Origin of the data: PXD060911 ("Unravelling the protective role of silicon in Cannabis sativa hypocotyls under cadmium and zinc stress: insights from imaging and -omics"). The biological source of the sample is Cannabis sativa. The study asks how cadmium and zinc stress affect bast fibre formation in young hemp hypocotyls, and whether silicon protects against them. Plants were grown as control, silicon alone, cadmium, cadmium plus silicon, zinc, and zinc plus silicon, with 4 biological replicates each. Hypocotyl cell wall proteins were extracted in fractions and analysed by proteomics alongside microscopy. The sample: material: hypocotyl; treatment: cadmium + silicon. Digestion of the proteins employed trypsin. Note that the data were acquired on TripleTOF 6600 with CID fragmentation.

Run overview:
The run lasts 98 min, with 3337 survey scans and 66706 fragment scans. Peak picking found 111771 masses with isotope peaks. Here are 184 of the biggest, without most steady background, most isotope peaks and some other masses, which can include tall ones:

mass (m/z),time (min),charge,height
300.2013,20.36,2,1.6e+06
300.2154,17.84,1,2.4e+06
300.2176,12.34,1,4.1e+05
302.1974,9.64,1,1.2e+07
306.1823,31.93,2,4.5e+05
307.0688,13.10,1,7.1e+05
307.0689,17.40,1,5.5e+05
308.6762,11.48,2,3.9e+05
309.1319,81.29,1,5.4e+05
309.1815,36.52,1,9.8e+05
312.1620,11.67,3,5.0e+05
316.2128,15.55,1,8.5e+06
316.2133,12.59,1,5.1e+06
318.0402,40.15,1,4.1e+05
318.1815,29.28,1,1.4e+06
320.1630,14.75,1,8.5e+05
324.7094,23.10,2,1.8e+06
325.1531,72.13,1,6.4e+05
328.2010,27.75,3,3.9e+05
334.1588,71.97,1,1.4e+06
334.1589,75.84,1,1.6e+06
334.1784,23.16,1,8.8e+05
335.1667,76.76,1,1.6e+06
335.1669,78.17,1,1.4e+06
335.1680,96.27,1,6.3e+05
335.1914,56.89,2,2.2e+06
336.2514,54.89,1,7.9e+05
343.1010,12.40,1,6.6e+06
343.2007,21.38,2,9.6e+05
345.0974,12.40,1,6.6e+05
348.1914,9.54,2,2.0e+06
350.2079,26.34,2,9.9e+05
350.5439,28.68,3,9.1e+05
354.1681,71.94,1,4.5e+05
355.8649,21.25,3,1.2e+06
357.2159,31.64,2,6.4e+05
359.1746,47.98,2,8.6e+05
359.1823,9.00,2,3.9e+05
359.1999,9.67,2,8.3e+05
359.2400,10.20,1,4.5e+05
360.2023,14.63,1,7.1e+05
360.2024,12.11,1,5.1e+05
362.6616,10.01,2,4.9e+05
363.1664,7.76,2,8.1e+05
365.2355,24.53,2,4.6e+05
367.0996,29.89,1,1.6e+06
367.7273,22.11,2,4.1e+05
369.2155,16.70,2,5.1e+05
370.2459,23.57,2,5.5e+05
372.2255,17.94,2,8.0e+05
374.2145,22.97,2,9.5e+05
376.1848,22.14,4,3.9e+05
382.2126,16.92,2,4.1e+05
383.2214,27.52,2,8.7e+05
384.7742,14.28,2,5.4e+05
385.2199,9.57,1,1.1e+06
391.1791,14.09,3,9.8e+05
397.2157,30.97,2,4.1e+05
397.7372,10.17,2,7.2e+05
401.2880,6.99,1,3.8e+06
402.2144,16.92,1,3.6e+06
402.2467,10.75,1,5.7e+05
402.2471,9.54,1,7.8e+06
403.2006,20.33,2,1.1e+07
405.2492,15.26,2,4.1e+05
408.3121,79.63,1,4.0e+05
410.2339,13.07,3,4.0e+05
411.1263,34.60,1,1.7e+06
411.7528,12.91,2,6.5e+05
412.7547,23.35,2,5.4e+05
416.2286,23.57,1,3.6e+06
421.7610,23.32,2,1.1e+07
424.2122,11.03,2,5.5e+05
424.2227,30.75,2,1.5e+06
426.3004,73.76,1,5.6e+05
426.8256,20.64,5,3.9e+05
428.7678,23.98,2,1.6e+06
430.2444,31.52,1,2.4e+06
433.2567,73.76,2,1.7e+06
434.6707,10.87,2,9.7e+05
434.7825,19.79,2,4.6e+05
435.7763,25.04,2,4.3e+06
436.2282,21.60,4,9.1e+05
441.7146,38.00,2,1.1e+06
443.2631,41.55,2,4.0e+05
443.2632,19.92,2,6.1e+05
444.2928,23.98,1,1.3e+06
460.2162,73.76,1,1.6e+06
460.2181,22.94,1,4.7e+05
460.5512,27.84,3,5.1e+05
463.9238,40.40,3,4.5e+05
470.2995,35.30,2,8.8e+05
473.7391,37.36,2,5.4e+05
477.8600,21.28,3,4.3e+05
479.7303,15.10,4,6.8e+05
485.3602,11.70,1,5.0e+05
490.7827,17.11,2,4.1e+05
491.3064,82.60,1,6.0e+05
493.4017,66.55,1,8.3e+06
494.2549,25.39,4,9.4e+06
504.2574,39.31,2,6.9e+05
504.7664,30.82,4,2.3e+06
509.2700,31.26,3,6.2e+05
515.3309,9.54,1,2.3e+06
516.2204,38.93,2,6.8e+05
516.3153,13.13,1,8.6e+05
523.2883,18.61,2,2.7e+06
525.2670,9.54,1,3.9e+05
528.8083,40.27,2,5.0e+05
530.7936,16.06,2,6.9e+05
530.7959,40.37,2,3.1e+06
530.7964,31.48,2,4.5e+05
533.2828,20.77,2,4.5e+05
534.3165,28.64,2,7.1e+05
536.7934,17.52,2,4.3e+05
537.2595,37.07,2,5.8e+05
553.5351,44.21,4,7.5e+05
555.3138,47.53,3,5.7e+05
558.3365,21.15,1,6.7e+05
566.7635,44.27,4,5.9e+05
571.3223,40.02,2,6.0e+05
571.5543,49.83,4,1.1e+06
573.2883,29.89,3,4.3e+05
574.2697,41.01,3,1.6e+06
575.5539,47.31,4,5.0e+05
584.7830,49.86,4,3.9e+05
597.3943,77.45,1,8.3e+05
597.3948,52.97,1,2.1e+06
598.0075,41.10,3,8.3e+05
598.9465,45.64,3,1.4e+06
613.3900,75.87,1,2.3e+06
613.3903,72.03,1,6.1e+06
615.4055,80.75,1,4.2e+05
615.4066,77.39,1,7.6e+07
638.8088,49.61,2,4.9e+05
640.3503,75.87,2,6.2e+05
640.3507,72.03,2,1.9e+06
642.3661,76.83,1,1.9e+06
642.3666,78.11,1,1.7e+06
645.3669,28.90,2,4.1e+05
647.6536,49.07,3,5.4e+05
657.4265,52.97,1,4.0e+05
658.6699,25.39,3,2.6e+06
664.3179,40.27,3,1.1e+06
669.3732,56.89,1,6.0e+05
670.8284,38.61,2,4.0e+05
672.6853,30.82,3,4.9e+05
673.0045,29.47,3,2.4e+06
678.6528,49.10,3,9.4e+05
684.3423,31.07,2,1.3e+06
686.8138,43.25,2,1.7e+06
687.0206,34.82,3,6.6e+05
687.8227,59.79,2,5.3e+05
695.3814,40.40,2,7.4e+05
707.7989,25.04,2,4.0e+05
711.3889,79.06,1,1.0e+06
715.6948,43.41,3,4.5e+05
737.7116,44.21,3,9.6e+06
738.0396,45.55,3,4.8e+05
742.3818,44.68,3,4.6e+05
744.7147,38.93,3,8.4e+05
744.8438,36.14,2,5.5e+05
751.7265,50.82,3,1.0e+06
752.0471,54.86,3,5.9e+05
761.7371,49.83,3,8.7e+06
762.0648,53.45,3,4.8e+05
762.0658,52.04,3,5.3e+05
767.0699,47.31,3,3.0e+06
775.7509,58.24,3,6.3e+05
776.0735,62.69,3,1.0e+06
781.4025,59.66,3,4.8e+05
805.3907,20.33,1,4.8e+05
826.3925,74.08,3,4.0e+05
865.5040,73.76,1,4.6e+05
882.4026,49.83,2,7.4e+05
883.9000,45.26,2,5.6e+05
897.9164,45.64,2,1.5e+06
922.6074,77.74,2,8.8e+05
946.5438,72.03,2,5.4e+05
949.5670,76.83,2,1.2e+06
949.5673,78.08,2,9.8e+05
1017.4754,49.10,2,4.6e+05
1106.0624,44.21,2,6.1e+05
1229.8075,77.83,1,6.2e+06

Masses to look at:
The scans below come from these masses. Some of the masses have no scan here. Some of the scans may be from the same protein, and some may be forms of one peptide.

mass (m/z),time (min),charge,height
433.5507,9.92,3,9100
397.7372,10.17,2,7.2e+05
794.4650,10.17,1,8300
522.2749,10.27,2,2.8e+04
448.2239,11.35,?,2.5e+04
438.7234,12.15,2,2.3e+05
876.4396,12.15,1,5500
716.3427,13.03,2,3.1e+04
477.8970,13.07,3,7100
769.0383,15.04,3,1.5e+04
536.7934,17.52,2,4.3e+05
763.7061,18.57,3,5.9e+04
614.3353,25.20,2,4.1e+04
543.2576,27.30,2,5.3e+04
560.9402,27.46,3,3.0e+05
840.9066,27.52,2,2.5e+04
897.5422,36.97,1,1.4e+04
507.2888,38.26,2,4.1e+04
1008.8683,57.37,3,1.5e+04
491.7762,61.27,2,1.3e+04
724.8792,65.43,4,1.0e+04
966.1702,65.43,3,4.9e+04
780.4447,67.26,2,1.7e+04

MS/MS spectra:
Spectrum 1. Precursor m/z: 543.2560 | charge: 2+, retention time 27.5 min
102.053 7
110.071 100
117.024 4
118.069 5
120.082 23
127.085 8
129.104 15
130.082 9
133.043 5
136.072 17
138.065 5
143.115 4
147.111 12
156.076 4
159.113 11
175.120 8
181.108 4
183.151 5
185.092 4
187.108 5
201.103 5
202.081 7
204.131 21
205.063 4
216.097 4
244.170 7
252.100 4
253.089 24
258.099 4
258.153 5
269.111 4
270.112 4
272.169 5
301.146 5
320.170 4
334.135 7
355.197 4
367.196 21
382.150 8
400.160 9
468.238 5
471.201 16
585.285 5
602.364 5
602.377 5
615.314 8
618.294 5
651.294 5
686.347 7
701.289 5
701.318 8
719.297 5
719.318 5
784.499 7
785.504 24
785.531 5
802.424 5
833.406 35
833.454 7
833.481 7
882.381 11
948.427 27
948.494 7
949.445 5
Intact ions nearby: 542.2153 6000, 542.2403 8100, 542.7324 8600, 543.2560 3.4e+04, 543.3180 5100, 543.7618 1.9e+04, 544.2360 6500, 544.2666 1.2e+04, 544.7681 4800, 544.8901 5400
Best match: HDFAFTYGK (almost certain)
Protein: Peptide N-acetyl-beta-D-glucosaminyl asparaginase amidase A N-terminal domain-containing protein (F8388_000441, A0A7J6EZJ5)
Fragment ions: 147.11 y1, 204.13 y2, 367.20 y3, 468.24 y4, 615.31 y5, 686.35 y6, 833.41 y7, 948.43 y8, 253.09 b2, 400.16 b3, 471.20 b4, 719.32 b6, 882.38 b7, 187.11 y2-NH3, 382.15 b3-H2O, 701.32 b6-H2O, 110.07 immonium H, 120.08 immonium F, 136.07 immonium Y

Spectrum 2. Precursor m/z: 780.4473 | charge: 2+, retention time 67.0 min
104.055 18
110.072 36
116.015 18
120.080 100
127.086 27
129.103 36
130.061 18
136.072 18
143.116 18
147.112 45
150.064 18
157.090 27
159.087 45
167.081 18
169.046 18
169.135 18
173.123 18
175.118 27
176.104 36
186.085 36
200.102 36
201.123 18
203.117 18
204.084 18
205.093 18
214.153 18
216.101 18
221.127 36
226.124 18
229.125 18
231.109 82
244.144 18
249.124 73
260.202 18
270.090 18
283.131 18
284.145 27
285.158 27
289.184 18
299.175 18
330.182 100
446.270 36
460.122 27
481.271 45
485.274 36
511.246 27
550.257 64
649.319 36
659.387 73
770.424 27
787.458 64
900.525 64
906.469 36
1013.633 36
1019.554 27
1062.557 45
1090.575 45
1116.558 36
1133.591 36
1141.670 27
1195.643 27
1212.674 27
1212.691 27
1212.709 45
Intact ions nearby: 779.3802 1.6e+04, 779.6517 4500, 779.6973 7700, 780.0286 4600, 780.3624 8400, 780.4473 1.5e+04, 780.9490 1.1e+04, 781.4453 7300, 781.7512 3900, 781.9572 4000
Best match: FTVAQLIQGGVWLK (highly likely)
Protein: Pectinesterase (F8388_027176, A0A7J6FP55)
Fragment ions: 147.11 y1, 446.27 y3, 659.39 y6, 787.46 y7, 900.53 y8, 1013.63 y9, 1141.67 y10, 1212.71 y11, 249.12 b2, 129.10 y1-H2O, 770.42 y7-NH3, 231.11 b2-H2O, 330.18 b3-H2O, 221.13 a2, 120.08 immonium F

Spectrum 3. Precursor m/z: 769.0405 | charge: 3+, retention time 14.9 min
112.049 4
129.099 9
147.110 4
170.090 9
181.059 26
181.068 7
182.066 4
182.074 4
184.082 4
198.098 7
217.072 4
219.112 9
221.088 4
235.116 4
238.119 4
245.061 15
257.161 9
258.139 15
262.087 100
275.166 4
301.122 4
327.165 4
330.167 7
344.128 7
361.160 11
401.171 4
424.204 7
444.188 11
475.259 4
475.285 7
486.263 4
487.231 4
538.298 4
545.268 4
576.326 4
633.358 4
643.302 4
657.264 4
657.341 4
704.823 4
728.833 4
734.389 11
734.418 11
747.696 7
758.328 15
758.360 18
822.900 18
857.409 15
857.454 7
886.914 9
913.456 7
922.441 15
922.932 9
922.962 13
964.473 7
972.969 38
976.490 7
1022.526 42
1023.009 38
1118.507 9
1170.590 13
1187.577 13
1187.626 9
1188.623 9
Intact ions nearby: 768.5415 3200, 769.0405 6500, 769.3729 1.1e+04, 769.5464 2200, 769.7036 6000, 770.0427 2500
Best match: NM(ox)VTAQGREDPNQNTGTSIQK (almost certain)
Protein: Pectinesterase (F8388_027176, A0A7J6FP55)
Fragment ions: 147.11 y1, 275.17 y2, 475.29 y4, 576.33 y5, 633.36 y6, 734.42 y7, 976.49 y9, 822.90 y15^2, 886.91 y16^2, 922.44 y17^2, 972.97 y18^2, 1022.53 y19^2, 262.09 b2, 361.16 b3, 1118.51 b10, 257.16 y2-H2O, 1170.59 y11-NH3, 643.30 y12-NH3^2, 913.46 y17-H2O^2, 964.47 y18-NH3^2, 245.06 b2-NH3, 344.13 b3-NH3, 444.19 b4-H2O, 857.41 b8-NH3, 747.70 prec-CH4SO^3

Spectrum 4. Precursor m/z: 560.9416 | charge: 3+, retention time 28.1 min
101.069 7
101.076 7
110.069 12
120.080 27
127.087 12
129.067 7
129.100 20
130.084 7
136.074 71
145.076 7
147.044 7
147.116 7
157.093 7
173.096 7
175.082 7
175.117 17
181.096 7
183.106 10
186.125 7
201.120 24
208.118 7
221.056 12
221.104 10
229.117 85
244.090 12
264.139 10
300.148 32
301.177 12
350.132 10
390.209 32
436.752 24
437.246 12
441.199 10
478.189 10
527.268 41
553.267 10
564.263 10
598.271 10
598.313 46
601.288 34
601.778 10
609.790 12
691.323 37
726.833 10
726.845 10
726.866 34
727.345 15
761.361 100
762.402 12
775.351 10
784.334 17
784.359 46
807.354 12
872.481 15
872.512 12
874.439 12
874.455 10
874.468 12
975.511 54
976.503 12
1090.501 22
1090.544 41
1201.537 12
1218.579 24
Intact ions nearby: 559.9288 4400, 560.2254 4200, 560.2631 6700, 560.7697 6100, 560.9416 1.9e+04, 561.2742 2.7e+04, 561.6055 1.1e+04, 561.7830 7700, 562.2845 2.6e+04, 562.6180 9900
Best match: IDAYQDTLYAHTNR (almost certain)
Protein: Pectinesterase (F8388_027176, A0A7J6FP55)
Fragment ions: 175.12 y1, 390.21 y3, 527.27 y4, 264.14 y4^2, 598.31 y5, 761.36 y6, 874.46 y7, 975.51 y8, 1090.54 y9, 1218.58 y10, 609.79 y10^2, 691.32 y11^2, 726.85 y12^2, 784.36 y13^2, 229.12 b2, 807.35 b7, 1201.54 y10-NH3, 601.29 y10-NH3^2, 775.35 y13-H2O^2, 201.12 a2, 350.13 DAY internal, 478.19 DAYQ internal, 110.07 immonium H, 136.07 immonium Y, 727.35 y12^2 M+1

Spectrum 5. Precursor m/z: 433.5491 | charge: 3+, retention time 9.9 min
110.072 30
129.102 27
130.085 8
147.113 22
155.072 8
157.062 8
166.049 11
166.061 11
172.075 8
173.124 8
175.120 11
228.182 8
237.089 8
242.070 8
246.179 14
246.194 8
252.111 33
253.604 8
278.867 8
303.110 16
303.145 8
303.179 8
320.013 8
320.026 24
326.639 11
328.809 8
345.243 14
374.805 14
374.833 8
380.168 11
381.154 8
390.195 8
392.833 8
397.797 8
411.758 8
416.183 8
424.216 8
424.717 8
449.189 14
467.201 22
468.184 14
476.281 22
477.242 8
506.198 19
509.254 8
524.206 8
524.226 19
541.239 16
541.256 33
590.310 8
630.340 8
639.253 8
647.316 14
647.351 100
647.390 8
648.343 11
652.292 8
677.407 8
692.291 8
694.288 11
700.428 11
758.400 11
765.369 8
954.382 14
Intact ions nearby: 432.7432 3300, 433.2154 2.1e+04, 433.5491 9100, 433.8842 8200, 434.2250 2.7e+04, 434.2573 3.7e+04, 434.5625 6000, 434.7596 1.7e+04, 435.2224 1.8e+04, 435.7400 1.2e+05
Best match: NHQSGQGNMVVK (almost certain)
Protein: Peptide N-acetyl-beta-D-glucosaminyl asparaginase amidase A N-terminal domain-containing protein (F8388_000441, A0A7J6EZJ5)
Fragment ions: 147.11 y1, 246.18 y2, 345.24 y3, 476.28 y4, 647.35 y6, 252.11 b2, 380.17 b3, 467.20 b4, 524.23 b5, 652.29 b6, 326.64 b6^2, 954.38 b9, 129.10 y1-H2O, 130.09 y1-NH3, 630.34 y6-NH3, 758.40 y7-NH3, 449.19 b4-H2O, 253.60 b5-H2O^2, 303.11 GNM internal, 110.07 immonium H

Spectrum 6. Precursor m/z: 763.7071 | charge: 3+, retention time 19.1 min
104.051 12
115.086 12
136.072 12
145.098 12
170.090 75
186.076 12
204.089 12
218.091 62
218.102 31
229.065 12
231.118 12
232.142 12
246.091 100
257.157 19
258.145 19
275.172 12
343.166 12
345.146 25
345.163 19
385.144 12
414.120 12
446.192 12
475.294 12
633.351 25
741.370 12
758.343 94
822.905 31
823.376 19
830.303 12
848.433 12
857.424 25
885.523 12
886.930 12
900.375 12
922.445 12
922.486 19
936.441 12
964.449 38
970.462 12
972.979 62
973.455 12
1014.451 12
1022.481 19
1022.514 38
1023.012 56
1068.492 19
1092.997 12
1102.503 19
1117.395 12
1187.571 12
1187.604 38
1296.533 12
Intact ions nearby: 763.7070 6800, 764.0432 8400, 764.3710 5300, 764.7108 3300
Relative to scan 3, the neutral mass is about 16.00 Da lighter. Shared peaks include scan 3's y2, y4, y6, y15^2, y16^2, y17^2, y18^2 and y19^2. Moved by the same mass: scan 3's b2 to 246.09, b3 to 345.16, b10 to 1102.50.
Best match: NMVTAQGREDPNQNTGTSIQK (almost certain)
Protein: Pectinesterase (F8388_027176, A0A7J6FP55)
Fragment ions: 275.17 y2, 475.29 y4, 633.35 y6, 848.43 y8, 1187.60 y11, 822.91 y15^2, 886.93 y16^2, 922.45 y17^2, 972.98 y18^2, 1022.51 y19^2, 246.09 b2, 345.16 b3, 1102.50 b10, 258.15 y2-NH3, 964.45 y18-NH3^2, 229.07 b2-NH3, 104.05 immonium M, 1023.01 y19^2 M+1

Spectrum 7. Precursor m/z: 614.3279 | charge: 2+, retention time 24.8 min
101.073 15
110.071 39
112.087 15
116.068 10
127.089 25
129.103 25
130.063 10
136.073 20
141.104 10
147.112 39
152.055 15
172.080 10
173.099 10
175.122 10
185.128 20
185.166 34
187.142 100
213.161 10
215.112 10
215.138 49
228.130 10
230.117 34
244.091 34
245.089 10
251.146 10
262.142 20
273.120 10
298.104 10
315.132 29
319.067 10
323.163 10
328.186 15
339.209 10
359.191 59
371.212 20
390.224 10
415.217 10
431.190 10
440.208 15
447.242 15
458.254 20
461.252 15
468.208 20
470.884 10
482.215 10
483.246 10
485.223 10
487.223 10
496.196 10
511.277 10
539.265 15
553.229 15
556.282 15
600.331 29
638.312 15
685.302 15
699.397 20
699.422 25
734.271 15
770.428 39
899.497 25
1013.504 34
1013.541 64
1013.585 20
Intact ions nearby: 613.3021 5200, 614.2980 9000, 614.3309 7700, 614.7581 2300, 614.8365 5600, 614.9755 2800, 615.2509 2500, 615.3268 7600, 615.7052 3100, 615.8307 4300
Best match: TINEAVAAVPDK (highly likely)
Protein: a variant or close relative of Pectinesterase (F8388_027176, A0A7J6FP55)
Fragment ions: 147.11 y1, 262.14 y2, 359.19 y3, 458.25 y4, 600.33 y6, 699.40 y7, 770.43 y8, 899.50 y9, 1013.54 y10, 215.14 b2, 129.10 y1-H2O, 511.28 y5-H2O, 440.21 b4-H2O, 187.14 a2

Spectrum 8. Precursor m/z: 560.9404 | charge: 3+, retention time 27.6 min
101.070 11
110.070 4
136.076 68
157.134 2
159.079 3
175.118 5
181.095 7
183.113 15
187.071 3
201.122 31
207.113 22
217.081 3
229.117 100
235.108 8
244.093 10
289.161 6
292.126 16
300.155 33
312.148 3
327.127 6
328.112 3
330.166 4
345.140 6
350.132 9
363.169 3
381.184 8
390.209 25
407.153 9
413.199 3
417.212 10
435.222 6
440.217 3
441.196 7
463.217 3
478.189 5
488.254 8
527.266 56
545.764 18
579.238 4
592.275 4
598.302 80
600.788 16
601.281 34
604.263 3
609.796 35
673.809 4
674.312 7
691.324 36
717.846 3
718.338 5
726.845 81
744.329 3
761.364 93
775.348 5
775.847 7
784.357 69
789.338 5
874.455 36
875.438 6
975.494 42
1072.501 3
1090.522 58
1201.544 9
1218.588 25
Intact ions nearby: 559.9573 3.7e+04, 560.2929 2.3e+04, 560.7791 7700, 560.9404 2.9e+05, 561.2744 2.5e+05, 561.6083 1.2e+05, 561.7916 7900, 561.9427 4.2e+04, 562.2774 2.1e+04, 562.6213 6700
The same precursor as scan 4. The peaks in common include that scan's y7, y8, y9, y10, y10^2, y11^2, y12^2 and y13^2.
Best match: IDAYQDTLYAHTNR (almost certain)
Protein: Pectinesterase (F8388_027176, A0A7J6FP55)
Fragment ions: 175.12 y1, 289.16 y2, 390.21 y3, 527.27 y4, 598.30 y5, 761.36 y6, 381.18 y6^2, 874.46 y7, 975.49 y8, 488.25 y8^2, 1090.52 y9, 545.76 y9^2, 1218.59 y10, 609.80 y10^2, 691.32 y11^2, 726.85 y12^2, 784.36 y13^2, 229.12 b2, 300.16 b3, 463.22 b4, 1072.50 y9-H2O, 1201.54 y10-NH3, 600.79 y10-H2O^2, 601.28 y10-NH3^2, 717.85 y12-H2O^2, 718.34 y12-NH3^2, 775.35 y13-H2O^2, 775.85 y13-NH3^2, 789.34 b7-H2O, 201.12 a2, 435.22 a4, 187.07 DA internal, 207.11 AY-CO internal, 217.08 DT internal, 235.11 AY internal, 244.09 QD internal, 292.13 YQ internal, 327.13 QDT-H2O internal, 330.17 DTL internal, 345.14 QDT internal, 350.13 DAY internal, 407.15 YQD internal, 478.19 DAYQ internal, 101.07 immonium Q, 110.07 immonium H, 136.08 immonium Y

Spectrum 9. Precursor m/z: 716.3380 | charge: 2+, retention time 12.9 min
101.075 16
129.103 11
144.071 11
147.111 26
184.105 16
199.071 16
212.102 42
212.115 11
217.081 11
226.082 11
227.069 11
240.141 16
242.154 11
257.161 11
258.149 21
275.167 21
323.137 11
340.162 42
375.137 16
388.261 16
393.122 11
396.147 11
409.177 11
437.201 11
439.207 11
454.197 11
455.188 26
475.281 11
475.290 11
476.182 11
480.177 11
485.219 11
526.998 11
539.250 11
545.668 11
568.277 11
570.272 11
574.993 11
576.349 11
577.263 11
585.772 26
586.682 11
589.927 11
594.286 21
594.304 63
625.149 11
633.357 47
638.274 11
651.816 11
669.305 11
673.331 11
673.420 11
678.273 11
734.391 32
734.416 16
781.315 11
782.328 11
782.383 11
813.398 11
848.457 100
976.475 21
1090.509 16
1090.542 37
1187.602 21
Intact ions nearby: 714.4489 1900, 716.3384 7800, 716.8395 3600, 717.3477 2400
Compared with scan 6, this peptide measures about 857.44 Da lighter. Shared peaks include scan 6's y2, y4, y6 and y11.
Best match: EDPNQNTGTSIQK (almost certain)
Protein: Pectinesterase (F8388_027176, A0A7J6FP55)
Fragment ions: 147.11 y1, 275.17 y2, 388.26 y3, 475.29 y4, 633.36 y6, 734.42 y7, 848.46 y8, 1090.54 y10, 1187.60 y11, 594.30 y11^2, 651.82 y12^2, 129.10 y1-H2O, 257.16 y2-H2O, 258.15 y2-NH3, 227.07 b2-H2O, 781.32 b7-H2O, 217.08 a2, 340.16 PNQ internal, 455.19 DPNQ internal

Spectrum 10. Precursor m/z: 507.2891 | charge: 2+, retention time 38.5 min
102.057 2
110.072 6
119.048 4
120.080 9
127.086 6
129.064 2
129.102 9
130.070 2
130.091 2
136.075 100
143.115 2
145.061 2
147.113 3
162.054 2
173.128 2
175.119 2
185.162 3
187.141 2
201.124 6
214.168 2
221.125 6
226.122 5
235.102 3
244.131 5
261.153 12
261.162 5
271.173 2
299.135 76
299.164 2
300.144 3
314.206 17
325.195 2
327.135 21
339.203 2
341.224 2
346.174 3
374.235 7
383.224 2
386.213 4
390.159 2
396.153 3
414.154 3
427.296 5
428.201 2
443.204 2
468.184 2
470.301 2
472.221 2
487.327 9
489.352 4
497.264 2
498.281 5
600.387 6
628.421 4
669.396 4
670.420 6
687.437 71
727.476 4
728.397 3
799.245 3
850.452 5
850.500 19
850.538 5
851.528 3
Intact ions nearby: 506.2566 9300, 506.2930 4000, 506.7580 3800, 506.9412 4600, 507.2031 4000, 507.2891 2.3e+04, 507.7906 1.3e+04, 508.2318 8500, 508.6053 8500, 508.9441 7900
Best match: YYSLLLNK (almost certain)
Protein: Peptide N-acetyl-beta-D-glucosaminyl asparaginase amidase A N-terminal domain-containing protein (F8388_000441, A0A7J6EZJ5)
Fragment ions: 147.11 y1, 261.15 y2, 374.24 y3, 487.33 y4, 687.44 y6, 850.50 y7, 327.14 b2, 129.10 y1-H2O, 244.13 y2-NH3, 470.30 y4-NH3, 670.42 y6-NH3, 396.15 b3-H2O, 299.14 a2, 498.28 prec-H2O^2, 173.13 SL-CO internal, 201.12 SL internal, 314.21 SLL internal, 136.08 immonium Y

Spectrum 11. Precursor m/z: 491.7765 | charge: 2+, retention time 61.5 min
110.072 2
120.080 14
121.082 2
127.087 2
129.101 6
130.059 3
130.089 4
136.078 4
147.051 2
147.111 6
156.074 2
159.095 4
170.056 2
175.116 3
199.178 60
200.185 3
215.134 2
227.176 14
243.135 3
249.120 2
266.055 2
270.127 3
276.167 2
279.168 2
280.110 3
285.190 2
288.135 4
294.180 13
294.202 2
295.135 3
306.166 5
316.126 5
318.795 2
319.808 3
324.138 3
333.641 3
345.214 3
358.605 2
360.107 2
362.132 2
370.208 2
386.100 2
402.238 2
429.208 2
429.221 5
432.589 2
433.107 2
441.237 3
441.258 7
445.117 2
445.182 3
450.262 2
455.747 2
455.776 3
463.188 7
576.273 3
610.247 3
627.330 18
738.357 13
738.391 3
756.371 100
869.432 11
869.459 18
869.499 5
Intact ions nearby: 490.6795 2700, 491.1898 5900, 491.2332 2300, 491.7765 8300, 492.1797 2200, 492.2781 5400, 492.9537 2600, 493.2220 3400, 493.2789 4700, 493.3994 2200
Best match: LLEWFFK (highly likely)
Protein: DNA/RNA-binding protein Alba-like domain-containing protein (G4B88_000544, A0A7J6ER61)
Fragment ions: 147.11 y1, 294.18 y2, 441.26 y3, 627.33 y4, 756.37 y5, 869.46 y6, 227.18 b2, 129.10 y1-H2O, 738.36 y5-H2O, 199.18 a2, 243.14 LE internal, 120.08 immonium F, 121.08 immonium F M+1

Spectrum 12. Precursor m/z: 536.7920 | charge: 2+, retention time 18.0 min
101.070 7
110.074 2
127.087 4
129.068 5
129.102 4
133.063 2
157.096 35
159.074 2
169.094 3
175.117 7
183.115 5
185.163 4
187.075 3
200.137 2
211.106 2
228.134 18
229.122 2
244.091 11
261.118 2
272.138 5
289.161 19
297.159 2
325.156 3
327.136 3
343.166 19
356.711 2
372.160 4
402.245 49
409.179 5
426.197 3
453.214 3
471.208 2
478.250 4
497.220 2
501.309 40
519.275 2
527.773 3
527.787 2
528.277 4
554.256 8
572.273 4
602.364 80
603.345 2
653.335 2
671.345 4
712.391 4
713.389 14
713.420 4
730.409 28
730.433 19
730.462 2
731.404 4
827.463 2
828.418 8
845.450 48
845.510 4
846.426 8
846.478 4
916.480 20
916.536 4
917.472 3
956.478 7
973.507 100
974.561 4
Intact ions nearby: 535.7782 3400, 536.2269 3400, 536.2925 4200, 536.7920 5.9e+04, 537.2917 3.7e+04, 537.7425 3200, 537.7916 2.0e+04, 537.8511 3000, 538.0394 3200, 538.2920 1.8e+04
Best match: VGADQTVINR (almost certain)
Protein: Pectinesterase (F8388_027176, A0A7J6FP55)
Fragment ions: 175.12 y1, 289.16 y2, 402.25 y3, 501.31 y4, 602.36 y5, 730.41 y6, 845.45 y7, 916.48 y8, 973.51 y9, 157.10 b2, 228.13 b3, 343.17 b4, 572.27 b6, 671.35 b7, 272.14 y2-NH3, 713.39 y6-NH3, 356.71 y6-H2O^2, 828.42 y7-NH3, 956.48 y9-NH3, 478.25 y9-H2O^2, 325.16 b4-H2O, 453.21 b5-H2O, 554.26 b6-H2O, 653.34 b7-H2O, 129.10 a2, 200.14 a3, 527.79 prec-H2O^2, 528.28 prec-NH3^2, 244.09 DQ internal, 101.07 immonium Q

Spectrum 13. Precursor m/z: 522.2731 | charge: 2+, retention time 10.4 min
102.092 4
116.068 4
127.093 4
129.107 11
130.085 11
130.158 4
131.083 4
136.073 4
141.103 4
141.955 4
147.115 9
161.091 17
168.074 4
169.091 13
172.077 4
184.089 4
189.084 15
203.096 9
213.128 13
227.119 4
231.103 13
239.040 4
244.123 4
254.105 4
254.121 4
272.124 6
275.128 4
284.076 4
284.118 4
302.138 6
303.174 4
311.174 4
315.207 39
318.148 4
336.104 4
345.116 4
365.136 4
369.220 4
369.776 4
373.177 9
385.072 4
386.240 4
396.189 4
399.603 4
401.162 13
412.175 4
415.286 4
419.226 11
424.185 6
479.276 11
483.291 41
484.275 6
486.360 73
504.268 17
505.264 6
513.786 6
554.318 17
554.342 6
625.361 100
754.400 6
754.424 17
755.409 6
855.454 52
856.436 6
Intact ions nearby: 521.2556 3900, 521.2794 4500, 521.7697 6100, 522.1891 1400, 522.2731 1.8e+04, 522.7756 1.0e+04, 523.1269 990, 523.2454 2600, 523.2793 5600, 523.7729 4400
Best match: TSTEAAPAPAK (almost certain)
Protein: Photosystem I reaction center subunit II, chloroplastic (A0A803Q2I4)
Fragment ions: 147.12 y1, 315.21 y3, 386.24 y4, 483.29 y5, 625.36 y7, 754.40 y8, 855.45 y9, 189.08 b2, 130.09 y1-NH3, 369.22 y4-NH3, 419.23 y9-H2O^2, 272.12 b3-H2O, 401.16 b4-H2O, 161.09 a2

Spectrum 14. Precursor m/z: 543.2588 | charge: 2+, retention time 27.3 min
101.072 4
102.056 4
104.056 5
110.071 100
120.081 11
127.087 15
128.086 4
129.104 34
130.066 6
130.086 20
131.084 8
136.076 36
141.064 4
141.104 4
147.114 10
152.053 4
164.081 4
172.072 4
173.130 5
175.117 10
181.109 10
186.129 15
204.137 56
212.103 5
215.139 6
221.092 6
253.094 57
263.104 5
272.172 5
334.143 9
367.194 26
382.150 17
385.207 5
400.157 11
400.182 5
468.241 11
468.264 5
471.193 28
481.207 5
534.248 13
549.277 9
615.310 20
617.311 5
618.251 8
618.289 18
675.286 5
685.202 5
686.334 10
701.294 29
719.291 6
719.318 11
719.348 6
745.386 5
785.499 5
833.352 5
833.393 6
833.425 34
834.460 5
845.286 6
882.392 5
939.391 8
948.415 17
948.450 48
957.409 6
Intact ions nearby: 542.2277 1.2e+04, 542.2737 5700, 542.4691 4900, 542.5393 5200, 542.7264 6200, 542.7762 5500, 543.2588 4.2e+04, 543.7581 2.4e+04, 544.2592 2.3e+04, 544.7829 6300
Same precursor as scan 1 and at about the same time. The peaks in common include that scan's b6, b7, y1, y2, y3, y4, y5 and y7.
Best match: HDFAFTYGK (almost certain)
Protein: Peptide N-acetyl-beta-D-glucosaminyl asparaginase amidase A N-terminal domain-containing protein (F8388_000441, A0A7J6EZJ5)
Fragment ions: 147.11 y1, 204.14 y2, 367.19 y3, 468.24 y4, 615.31 y5, 833.43 y7, 948.45 y8, 253.09 b2, 400.16 b3, 471.19 b4, 719.32 b6, 882.39 b7, 939.39 b8, 129.10 y1-H2O, 130.09 y1-NH3, 382.15 b3-H2O, 701.29 b6-H2O, 534.25 prec-H2O^2, 221.09 YG internal, 263.10 DF internal, 334.14 DFA internal, 481.21 DFAF internal, 110.07 immonium H, 120.08 immonium F, 136.08 immonium Y

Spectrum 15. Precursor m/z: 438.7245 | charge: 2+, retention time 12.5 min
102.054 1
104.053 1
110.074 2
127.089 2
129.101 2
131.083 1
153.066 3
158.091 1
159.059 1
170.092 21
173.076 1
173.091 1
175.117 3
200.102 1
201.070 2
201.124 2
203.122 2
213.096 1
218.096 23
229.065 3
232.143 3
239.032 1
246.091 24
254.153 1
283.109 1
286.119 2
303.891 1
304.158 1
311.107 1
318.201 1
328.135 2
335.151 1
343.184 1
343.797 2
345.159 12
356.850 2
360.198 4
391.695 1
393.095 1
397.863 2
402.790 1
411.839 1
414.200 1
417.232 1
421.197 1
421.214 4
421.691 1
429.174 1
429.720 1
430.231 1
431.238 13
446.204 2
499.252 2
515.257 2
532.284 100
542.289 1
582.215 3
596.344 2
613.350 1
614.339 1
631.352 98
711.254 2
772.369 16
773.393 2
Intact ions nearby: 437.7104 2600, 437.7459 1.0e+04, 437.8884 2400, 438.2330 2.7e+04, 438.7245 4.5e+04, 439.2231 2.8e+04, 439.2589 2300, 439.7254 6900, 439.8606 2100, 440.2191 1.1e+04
Best match: NMVTAQGR (almost certain)
Protein: Pectinesterase (F8388_027176, A0A7J6FP55)
Fragment ions: 175.12 y1, 232.14 y2, 360.20 y3, 431.24 y4, 532.28 y5, 631.35 y6, 246.09 b2, 345.16 b3, 446.20 b4, 158.09 y1-NH3, 515.26 y5-NH3, 229.07 b2-NH3, 328.14 b3-NH3, 429.17 b4-NH3, 218.10 a2, 429.72 prec-H2O^2, 173.09 TA internal, 200.10 AQ internal, 201.12 VT internal, 104.05 immonium M

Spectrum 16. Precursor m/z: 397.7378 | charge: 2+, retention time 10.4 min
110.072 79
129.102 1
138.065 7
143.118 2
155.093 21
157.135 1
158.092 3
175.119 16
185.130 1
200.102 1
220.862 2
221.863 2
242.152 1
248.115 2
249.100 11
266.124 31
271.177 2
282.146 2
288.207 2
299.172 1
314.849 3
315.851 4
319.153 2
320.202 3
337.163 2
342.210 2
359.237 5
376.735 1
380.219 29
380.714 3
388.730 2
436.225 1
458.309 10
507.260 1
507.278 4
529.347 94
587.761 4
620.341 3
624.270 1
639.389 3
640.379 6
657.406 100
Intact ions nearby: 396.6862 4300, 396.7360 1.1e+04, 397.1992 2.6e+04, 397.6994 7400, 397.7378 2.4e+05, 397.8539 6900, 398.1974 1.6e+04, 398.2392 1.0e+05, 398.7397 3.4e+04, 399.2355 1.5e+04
Best match: HQAVALR (almost certain)
Protein: Pectinesterase (F8388_027176, A0A7J6FP55)
Fragment ions: 175.12 y1, 288.21 y2, 359.24 y3, 458.31 y4, 529.35 y5, 657.41 y6, 266.12 b2, 337.16 b3, 436.23 b4, 507.26 b5, 620.34 b6, 158.09 y1-NH3, 271.18 y2-NH3, 342.21 y3-NH3, 640.38 y6-NH3, 248.12 b2-H2O, 249.10 b2-NH3, 319.15 b3-H2O, 388.73 prec-H2O^2, 157.14 AL-CO internal, 185.13 AL internal, 200.10 QA internal, 242.15 AVA internal, 299.17 QAV internal, 110.07 immonium H

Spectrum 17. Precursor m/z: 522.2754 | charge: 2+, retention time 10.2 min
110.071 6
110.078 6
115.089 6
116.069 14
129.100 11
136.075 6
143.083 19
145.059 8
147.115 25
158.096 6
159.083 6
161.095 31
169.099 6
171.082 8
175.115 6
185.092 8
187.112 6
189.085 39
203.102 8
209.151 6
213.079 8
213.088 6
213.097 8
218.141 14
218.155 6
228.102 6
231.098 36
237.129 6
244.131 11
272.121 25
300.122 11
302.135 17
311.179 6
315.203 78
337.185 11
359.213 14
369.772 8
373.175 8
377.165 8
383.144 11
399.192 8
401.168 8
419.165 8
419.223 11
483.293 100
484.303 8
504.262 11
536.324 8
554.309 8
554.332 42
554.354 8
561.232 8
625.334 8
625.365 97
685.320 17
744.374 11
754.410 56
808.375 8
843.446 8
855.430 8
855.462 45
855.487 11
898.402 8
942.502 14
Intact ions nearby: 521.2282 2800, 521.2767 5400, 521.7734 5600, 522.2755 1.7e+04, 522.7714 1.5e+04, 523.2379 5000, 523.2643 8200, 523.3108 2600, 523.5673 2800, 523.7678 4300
The same precursor as scan 13 and at about the same time. Shared peaks include that scan's b2, y1, y3, y5, y7, y8 and y9.
Best match: TSTEAAPAPAK (almost certain)
Protein: Photosystem I reaction center subunit II, chloroplastic (A0A803Q2I4)
Fragment ions: 147.12 y1, 315.20 y3, 483.29 y5, 554.33 y6, 625.37 y7, 754.41 y8, 855.46 y9, 942.50 y10, 189.09 b2, 419.22 y9-H2O^2, 272.12 b3-H2O, 401.17 b4-H2O, 808.38 b9-H2O, 161.10 a2, 143.08 AA internal, 169.10 AP internal, 203.10 TE-CO internal, 213.09 TE-H2O internal, 231.10 TE internal, 302.14 TEA internal, 337.19 APAP internal, 373.18 TEAA internal

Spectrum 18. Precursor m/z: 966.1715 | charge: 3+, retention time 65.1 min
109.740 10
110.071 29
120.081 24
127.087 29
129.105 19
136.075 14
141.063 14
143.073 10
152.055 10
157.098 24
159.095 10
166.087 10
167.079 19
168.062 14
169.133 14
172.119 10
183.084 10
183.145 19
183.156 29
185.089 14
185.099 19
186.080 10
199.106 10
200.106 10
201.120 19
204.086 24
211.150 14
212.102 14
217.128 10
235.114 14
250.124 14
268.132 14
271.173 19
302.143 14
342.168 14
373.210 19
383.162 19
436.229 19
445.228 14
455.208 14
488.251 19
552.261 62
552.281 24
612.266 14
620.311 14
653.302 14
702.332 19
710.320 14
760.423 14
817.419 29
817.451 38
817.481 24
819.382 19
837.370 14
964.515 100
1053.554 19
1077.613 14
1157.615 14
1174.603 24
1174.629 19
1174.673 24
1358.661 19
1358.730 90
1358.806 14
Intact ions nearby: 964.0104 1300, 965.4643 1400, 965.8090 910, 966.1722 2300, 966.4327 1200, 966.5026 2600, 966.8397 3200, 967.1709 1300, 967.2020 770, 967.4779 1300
Best match: EAPVGFTPPELDPSTPSPIFGGSTGGLLR (highly likely)
Protein: Photosystem I reaction center subunit II, chloroplastic (A0A803Q2I4)
Fragment ions: 760.42 y8, 817.45 y9, 964.52 y10, 1077.61 y11, 1174.67 y12, 1358.73 y14, 702.33 b7, 271.17 y2-NH3, 1157.62 y12-NH3, 455.21 PELD internal, 552.26 PPELD internal, 120.08 immonium F

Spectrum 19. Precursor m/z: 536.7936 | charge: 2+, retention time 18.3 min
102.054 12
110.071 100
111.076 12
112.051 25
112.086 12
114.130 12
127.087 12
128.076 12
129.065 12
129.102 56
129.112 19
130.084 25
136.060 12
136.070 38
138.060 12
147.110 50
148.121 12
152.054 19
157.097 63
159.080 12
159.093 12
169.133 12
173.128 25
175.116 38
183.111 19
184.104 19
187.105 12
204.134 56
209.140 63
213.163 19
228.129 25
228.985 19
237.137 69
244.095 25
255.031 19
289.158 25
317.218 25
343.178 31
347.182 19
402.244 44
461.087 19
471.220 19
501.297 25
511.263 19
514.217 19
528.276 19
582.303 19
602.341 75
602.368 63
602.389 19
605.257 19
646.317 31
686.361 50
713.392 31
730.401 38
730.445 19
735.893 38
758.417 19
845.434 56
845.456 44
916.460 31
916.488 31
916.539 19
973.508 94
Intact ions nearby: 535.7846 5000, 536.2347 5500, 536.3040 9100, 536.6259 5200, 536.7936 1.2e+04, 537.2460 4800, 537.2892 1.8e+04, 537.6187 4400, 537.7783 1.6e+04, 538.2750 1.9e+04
The same precursor as scan 12 and at about the same time. Shared peaks include scan 12's b2, y1, y2, y3, y5, y7, y8 and y9.
Best match: VGADQTVINR (almost certain)
Protein: Pectinesterase (F8388_027176, A0A7J6FP55)
Fragment ions: 175.12 y1, 289.16 y2, 402.24 y3, 602.37 y5, 845.46 y7, 916.49 y8, 973.51 y9, 157.10 b2, 471.22 b5, 713.39 y6-NH3, 129.10 a2, 528.28 prec-NH3^2, 244.10 GAD internal, 112.09 immonium R-NH3

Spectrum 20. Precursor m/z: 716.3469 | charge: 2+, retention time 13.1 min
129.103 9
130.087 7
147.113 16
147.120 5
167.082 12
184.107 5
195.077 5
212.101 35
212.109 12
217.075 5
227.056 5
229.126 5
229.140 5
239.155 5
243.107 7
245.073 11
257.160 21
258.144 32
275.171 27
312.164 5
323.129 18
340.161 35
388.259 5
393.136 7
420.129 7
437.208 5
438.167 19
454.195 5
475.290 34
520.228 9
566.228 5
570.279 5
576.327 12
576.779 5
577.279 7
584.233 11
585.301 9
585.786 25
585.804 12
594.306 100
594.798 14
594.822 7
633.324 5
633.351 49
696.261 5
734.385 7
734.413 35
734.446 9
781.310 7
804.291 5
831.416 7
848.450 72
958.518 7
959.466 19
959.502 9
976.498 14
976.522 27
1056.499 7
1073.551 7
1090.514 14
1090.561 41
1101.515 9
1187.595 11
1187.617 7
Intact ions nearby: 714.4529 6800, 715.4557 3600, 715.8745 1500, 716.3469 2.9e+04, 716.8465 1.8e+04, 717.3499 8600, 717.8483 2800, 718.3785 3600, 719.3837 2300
Same precursor as scan 9 and at about the same time. Recurring here: scan 9's y3, y4, y6, y7, y8, y10, y11 and y11^2.
Best match: EDPNQNTGTSIQK (almost certain)
Protein: Pectinesterase (F8388_027176, A0A7J6FP55)
Fragment ions: 147.11 y1, 275.17 y2, 388.26 y3, 475.29 y4, 576.33 y5, 633.35 y6, 734.41 y7, 848.45 y8, 976.50 y9, 1090.56 y10, 1187.60 y11, 594.31 y11^2, 245.07 b2, 584.23 b5, 129.10 y1-H2O, 130.09 y1-NH3, 257.16 y2-H2O, 258.14 y2-NH3, 831.42 y8-NH3, 959.47 y9-NH3, 585.30 y11-H2O^2, 585.79 y11-NH3^2, 438.17 b4-H2O, 566.23 b5-H2O, 781.31 b7-H2O, 340.16 PNQ internal, 585.80 y11-H2O^2 M+1

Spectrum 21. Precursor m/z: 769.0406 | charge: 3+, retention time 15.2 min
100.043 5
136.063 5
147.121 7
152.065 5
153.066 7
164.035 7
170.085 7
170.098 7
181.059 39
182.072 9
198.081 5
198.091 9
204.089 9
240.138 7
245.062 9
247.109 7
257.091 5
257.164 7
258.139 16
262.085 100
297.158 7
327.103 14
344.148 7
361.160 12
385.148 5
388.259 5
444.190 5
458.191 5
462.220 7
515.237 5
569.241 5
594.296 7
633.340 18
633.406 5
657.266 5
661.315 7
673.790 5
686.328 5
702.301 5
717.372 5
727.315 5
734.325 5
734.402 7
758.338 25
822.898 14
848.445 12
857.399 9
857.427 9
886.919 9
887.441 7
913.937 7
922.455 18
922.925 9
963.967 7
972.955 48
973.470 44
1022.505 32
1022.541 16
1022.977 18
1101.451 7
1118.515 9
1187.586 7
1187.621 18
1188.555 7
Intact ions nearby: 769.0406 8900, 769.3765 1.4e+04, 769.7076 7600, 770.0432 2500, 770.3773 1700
Same precursor as scan 3 and at about the same time. Recurring here: scan 3's b2, b3, y7, y15^2, y16^2, y17^2, y18^2 and y19^2.
Best match: NM(ox)VTAQGREDPNQNTGTSIQK (highly likely)
Protein: Pectinesterase (F8388_027176, A0A7J6FP55)
Fragment ions: 388.26 y3, 734.40 y7, 848.45 y8, 1187.59 y11, 594.30 y11^2, 822.90 y15^2, 886.92 y16^2, 922.46 y17^2, 972.96 y18^2, 1022.51 y19^2, 262.09 b2, 361.16 b3, 717.37 y7-NH3, 913.94 y17-NH3^2, 963.97 y18-H2O^2, 245.06 b2-NH3, 297.16 b3-CH4SO, 444.19 b4-H2O, 515.24 b5-H2O, 857.40 b8-NH3, 1101.45 b10-NH3, 247.11 M(ox)V internal

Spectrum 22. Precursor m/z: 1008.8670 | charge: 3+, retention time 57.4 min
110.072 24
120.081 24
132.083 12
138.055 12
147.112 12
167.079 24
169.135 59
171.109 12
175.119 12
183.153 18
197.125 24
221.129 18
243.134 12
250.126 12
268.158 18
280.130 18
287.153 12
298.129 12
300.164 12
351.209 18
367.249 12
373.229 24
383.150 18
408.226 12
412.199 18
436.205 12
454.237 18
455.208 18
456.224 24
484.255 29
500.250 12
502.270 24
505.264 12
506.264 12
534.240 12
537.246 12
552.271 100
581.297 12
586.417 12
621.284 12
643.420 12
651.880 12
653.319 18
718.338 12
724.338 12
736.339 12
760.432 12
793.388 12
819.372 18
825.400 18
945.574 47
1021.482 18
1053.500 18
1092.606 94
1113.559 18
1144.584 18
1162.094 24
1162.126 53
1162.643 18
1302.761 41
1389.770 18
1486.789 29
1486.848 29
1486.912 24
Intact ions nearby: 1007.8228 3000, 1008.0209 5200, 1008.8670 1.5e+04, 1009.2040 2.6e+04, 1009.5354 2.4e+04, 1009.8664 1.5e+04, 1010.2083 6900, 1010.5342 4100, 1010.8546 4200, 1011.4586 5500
Relative to scan 18, the neutral mass is about 128.09 Da heavier. Shifted by that mass: that scan's y10 to 1092.61 (y11 here), y12 to 1302.76 (y13 here), y14 to 1486.85 (y15 here).
Best match: EAPVGFTPPELDPSTPSPIFGGSTGGLLRK (highly likely)
Protein: Photosystem I reaction center subunit II, chloroplastic (A0A803Q2I4)
Fragment ions: 147.11 y1, 643.42 y6, 1092.61 y11, 1302.76 y13, 651.88 y13^2, 1389.77 y14, 1486.85 y15, 1162.13 y23^2, 454.24 b5, 280.13 b3-H2O, 120.08 immonium F

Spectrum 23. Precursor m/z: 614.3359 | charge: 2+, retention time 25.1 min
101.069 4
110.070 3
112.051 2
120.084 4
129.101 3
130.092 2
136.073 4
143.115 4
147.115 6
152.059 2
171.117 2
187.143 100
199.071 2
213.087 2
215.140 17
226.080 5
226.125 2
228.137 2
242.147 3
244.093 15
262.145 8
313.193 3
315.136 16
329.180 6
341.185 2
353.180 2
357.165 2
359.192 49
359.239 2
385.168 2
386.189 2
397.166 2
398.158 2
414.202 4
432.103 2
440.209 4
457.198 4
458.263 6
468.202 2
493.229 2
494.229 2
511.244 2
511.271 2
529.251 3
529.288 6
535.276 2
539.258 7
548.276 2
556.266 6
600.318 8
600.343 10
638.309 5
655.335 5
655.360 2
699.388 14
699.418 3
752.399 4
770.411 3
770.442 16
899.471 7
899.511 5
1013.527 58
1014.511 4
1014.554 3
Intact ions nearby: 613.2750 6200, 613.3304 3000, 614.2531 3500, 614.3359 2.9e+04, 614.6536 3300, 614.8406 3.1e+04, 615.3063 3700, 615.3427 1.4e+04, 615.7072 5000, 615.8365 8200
Same precursor as scan 7 and at about the same time. Recurring here: that scan's b2, y1, y2, y3, y4, y6, y8 and y10.
Best match: TINEAVAAVPDK (almost certain)
Protein: a variant or close relative of Pectinesterase (F8388_027176, A0A7J6FP55)
Fragment ions: 147.12 y1, 262.15 y2, 359.19 y3, 458.26 y4, 529.29 y5, 600.34 y6, 770.44 y8, 899.47 y9, 1013.53 y10, 215.14 b2, 329.18 b3, 770.41 b8, 129.10 y1-H2O, 341.19 y3-H2O, 440.21 b4-H2O, 511.24 b5-H2O, 752.40 b8-H2O, 187.14 a2, 213.09 PD internal, 228.14 IN internal, 244.09 NE internal, 414.20 NEAV internal

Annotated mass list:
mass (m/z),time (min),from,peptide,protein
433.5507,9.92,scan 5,NHQSGQGNMVVK,Peptide N-acetyl-beta-D-glucosaminyl asparaginase amidase A N-terminal domain-containing protein (A0A7J6EZJ5)
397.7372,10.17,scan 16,HQAVALR,Pectinesterase (A0A7J6FP55)
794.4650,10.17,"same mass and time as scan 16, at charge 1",HQAVALR,Pectinesterase (A0A7J6FP55)
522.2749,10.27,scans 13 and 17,TSTEAAPAPAK,"Photosystem I reaction center subunit II, chloroplastic (A0A803Q2I4)"
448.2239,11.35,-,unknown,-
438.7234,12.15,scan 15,NMVTAQGR,Pectinesterase (A0A7J6FP55)
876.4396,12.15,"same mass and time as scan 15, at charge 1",NMVTAQGR,Pectinesterase (A0A7J6FP55)
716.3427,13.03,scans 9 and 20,EDPNQNTGTSIQK,Pectinesterase (A0A7J6FP55)
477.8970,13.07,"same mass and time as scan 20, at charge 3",EDPNQNTGTSIQK,Pectinesterase (A0A7J6FP55)
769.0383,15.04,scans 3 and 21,NM(ox)VTAQGREDPNQNTGTSIQK,Pectinesterase (A0A7J6FP55)
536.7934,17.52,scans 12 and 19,VGADQTVINR,Pectinesterase (A0A7J6FP55)
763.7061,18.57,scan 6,NMVTAQGREDPNQNTGTSIQK,Pectinesterase (A0A7J6FP55)
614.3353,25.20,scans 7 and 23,TINEAVAAVPDK,a variant or close relative of Pectinesterase (A0A7J6FP55)
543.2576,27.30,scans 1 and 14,HDFAFTYGK,Peptide N-acetyl-beta-D-glucosaminyl asparaginase amidase A N-terminal domain-containing protein (A0A7J6EZJ5)
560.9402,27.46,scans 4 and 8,IDAYQDTLYAHTNR,Pectinesterase (A0A7J6FP55)
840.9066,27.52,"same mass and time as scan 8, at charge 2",IDAYQDTLYAHTNR,Pectinesterase (A0A7J6FP55)
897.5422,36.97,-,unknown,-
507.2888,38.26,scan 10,YYSLLLNK,Peptide N-acetyl-beta-D-glucosaminyl asparaginase amidase A N-terminal domain-containing protein (A0A7J6EZJ5)
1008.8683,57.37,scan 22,EAPVGFTPPELDPSTPSPIFGGSTGGLLRK,"Photosystem I reaction center subunit II, chloroplastic (A0A803Q2I4)"
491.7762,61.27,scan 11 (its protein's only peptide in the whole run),LLEWFFK,DNA/RNA-binding protein Alba-like domain-containing protein (A0A7J6ER61) (rests on one peptide)
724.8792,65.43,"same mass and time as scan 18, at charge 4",EAPVGFTPPELDPSTPSPIFGGSTGGLLR,"Photosystem I reaction center subunit II, chloroplastic (A0A803Q2I4)"
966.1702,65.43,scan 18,EAPVGFTPPELDPSTPSPIFGGSTGGLLR,"Photosystem I reaction center subunit II, chloroplastic (A0A803Q2I4)"
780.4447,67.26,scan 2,FTVAQLIQGGVWLK,Pectinesterase (A0A7J6FP55)

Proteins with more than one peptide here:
- Scans 1, 5, 10 and 14: 3 peptides of Peptide N-acetyl-beta-D-glucosaminyl asparaginase amidase A N-terminal domain-containing protein (F8388_000441, A0A7J6EZJ5). These scans cover residues 77-85, 157-164 and 528-539 of its 622 residues.
- Scans 2, 3, 4, 6, 7, 8, 9, 12, 15, 16, 19, 20, 21 and 23: 8 peptides of Pectinesterase (F8388_027176, A0A7J6FP55) or of its close relatives.
- Scans 13, 17, 18 and 22: 3 peptides of Photosystem I reaction center subunit II, chloroplastic (A0A803Q2I4). These scans cover residues 66-76 and 78-107 of its 224 residues.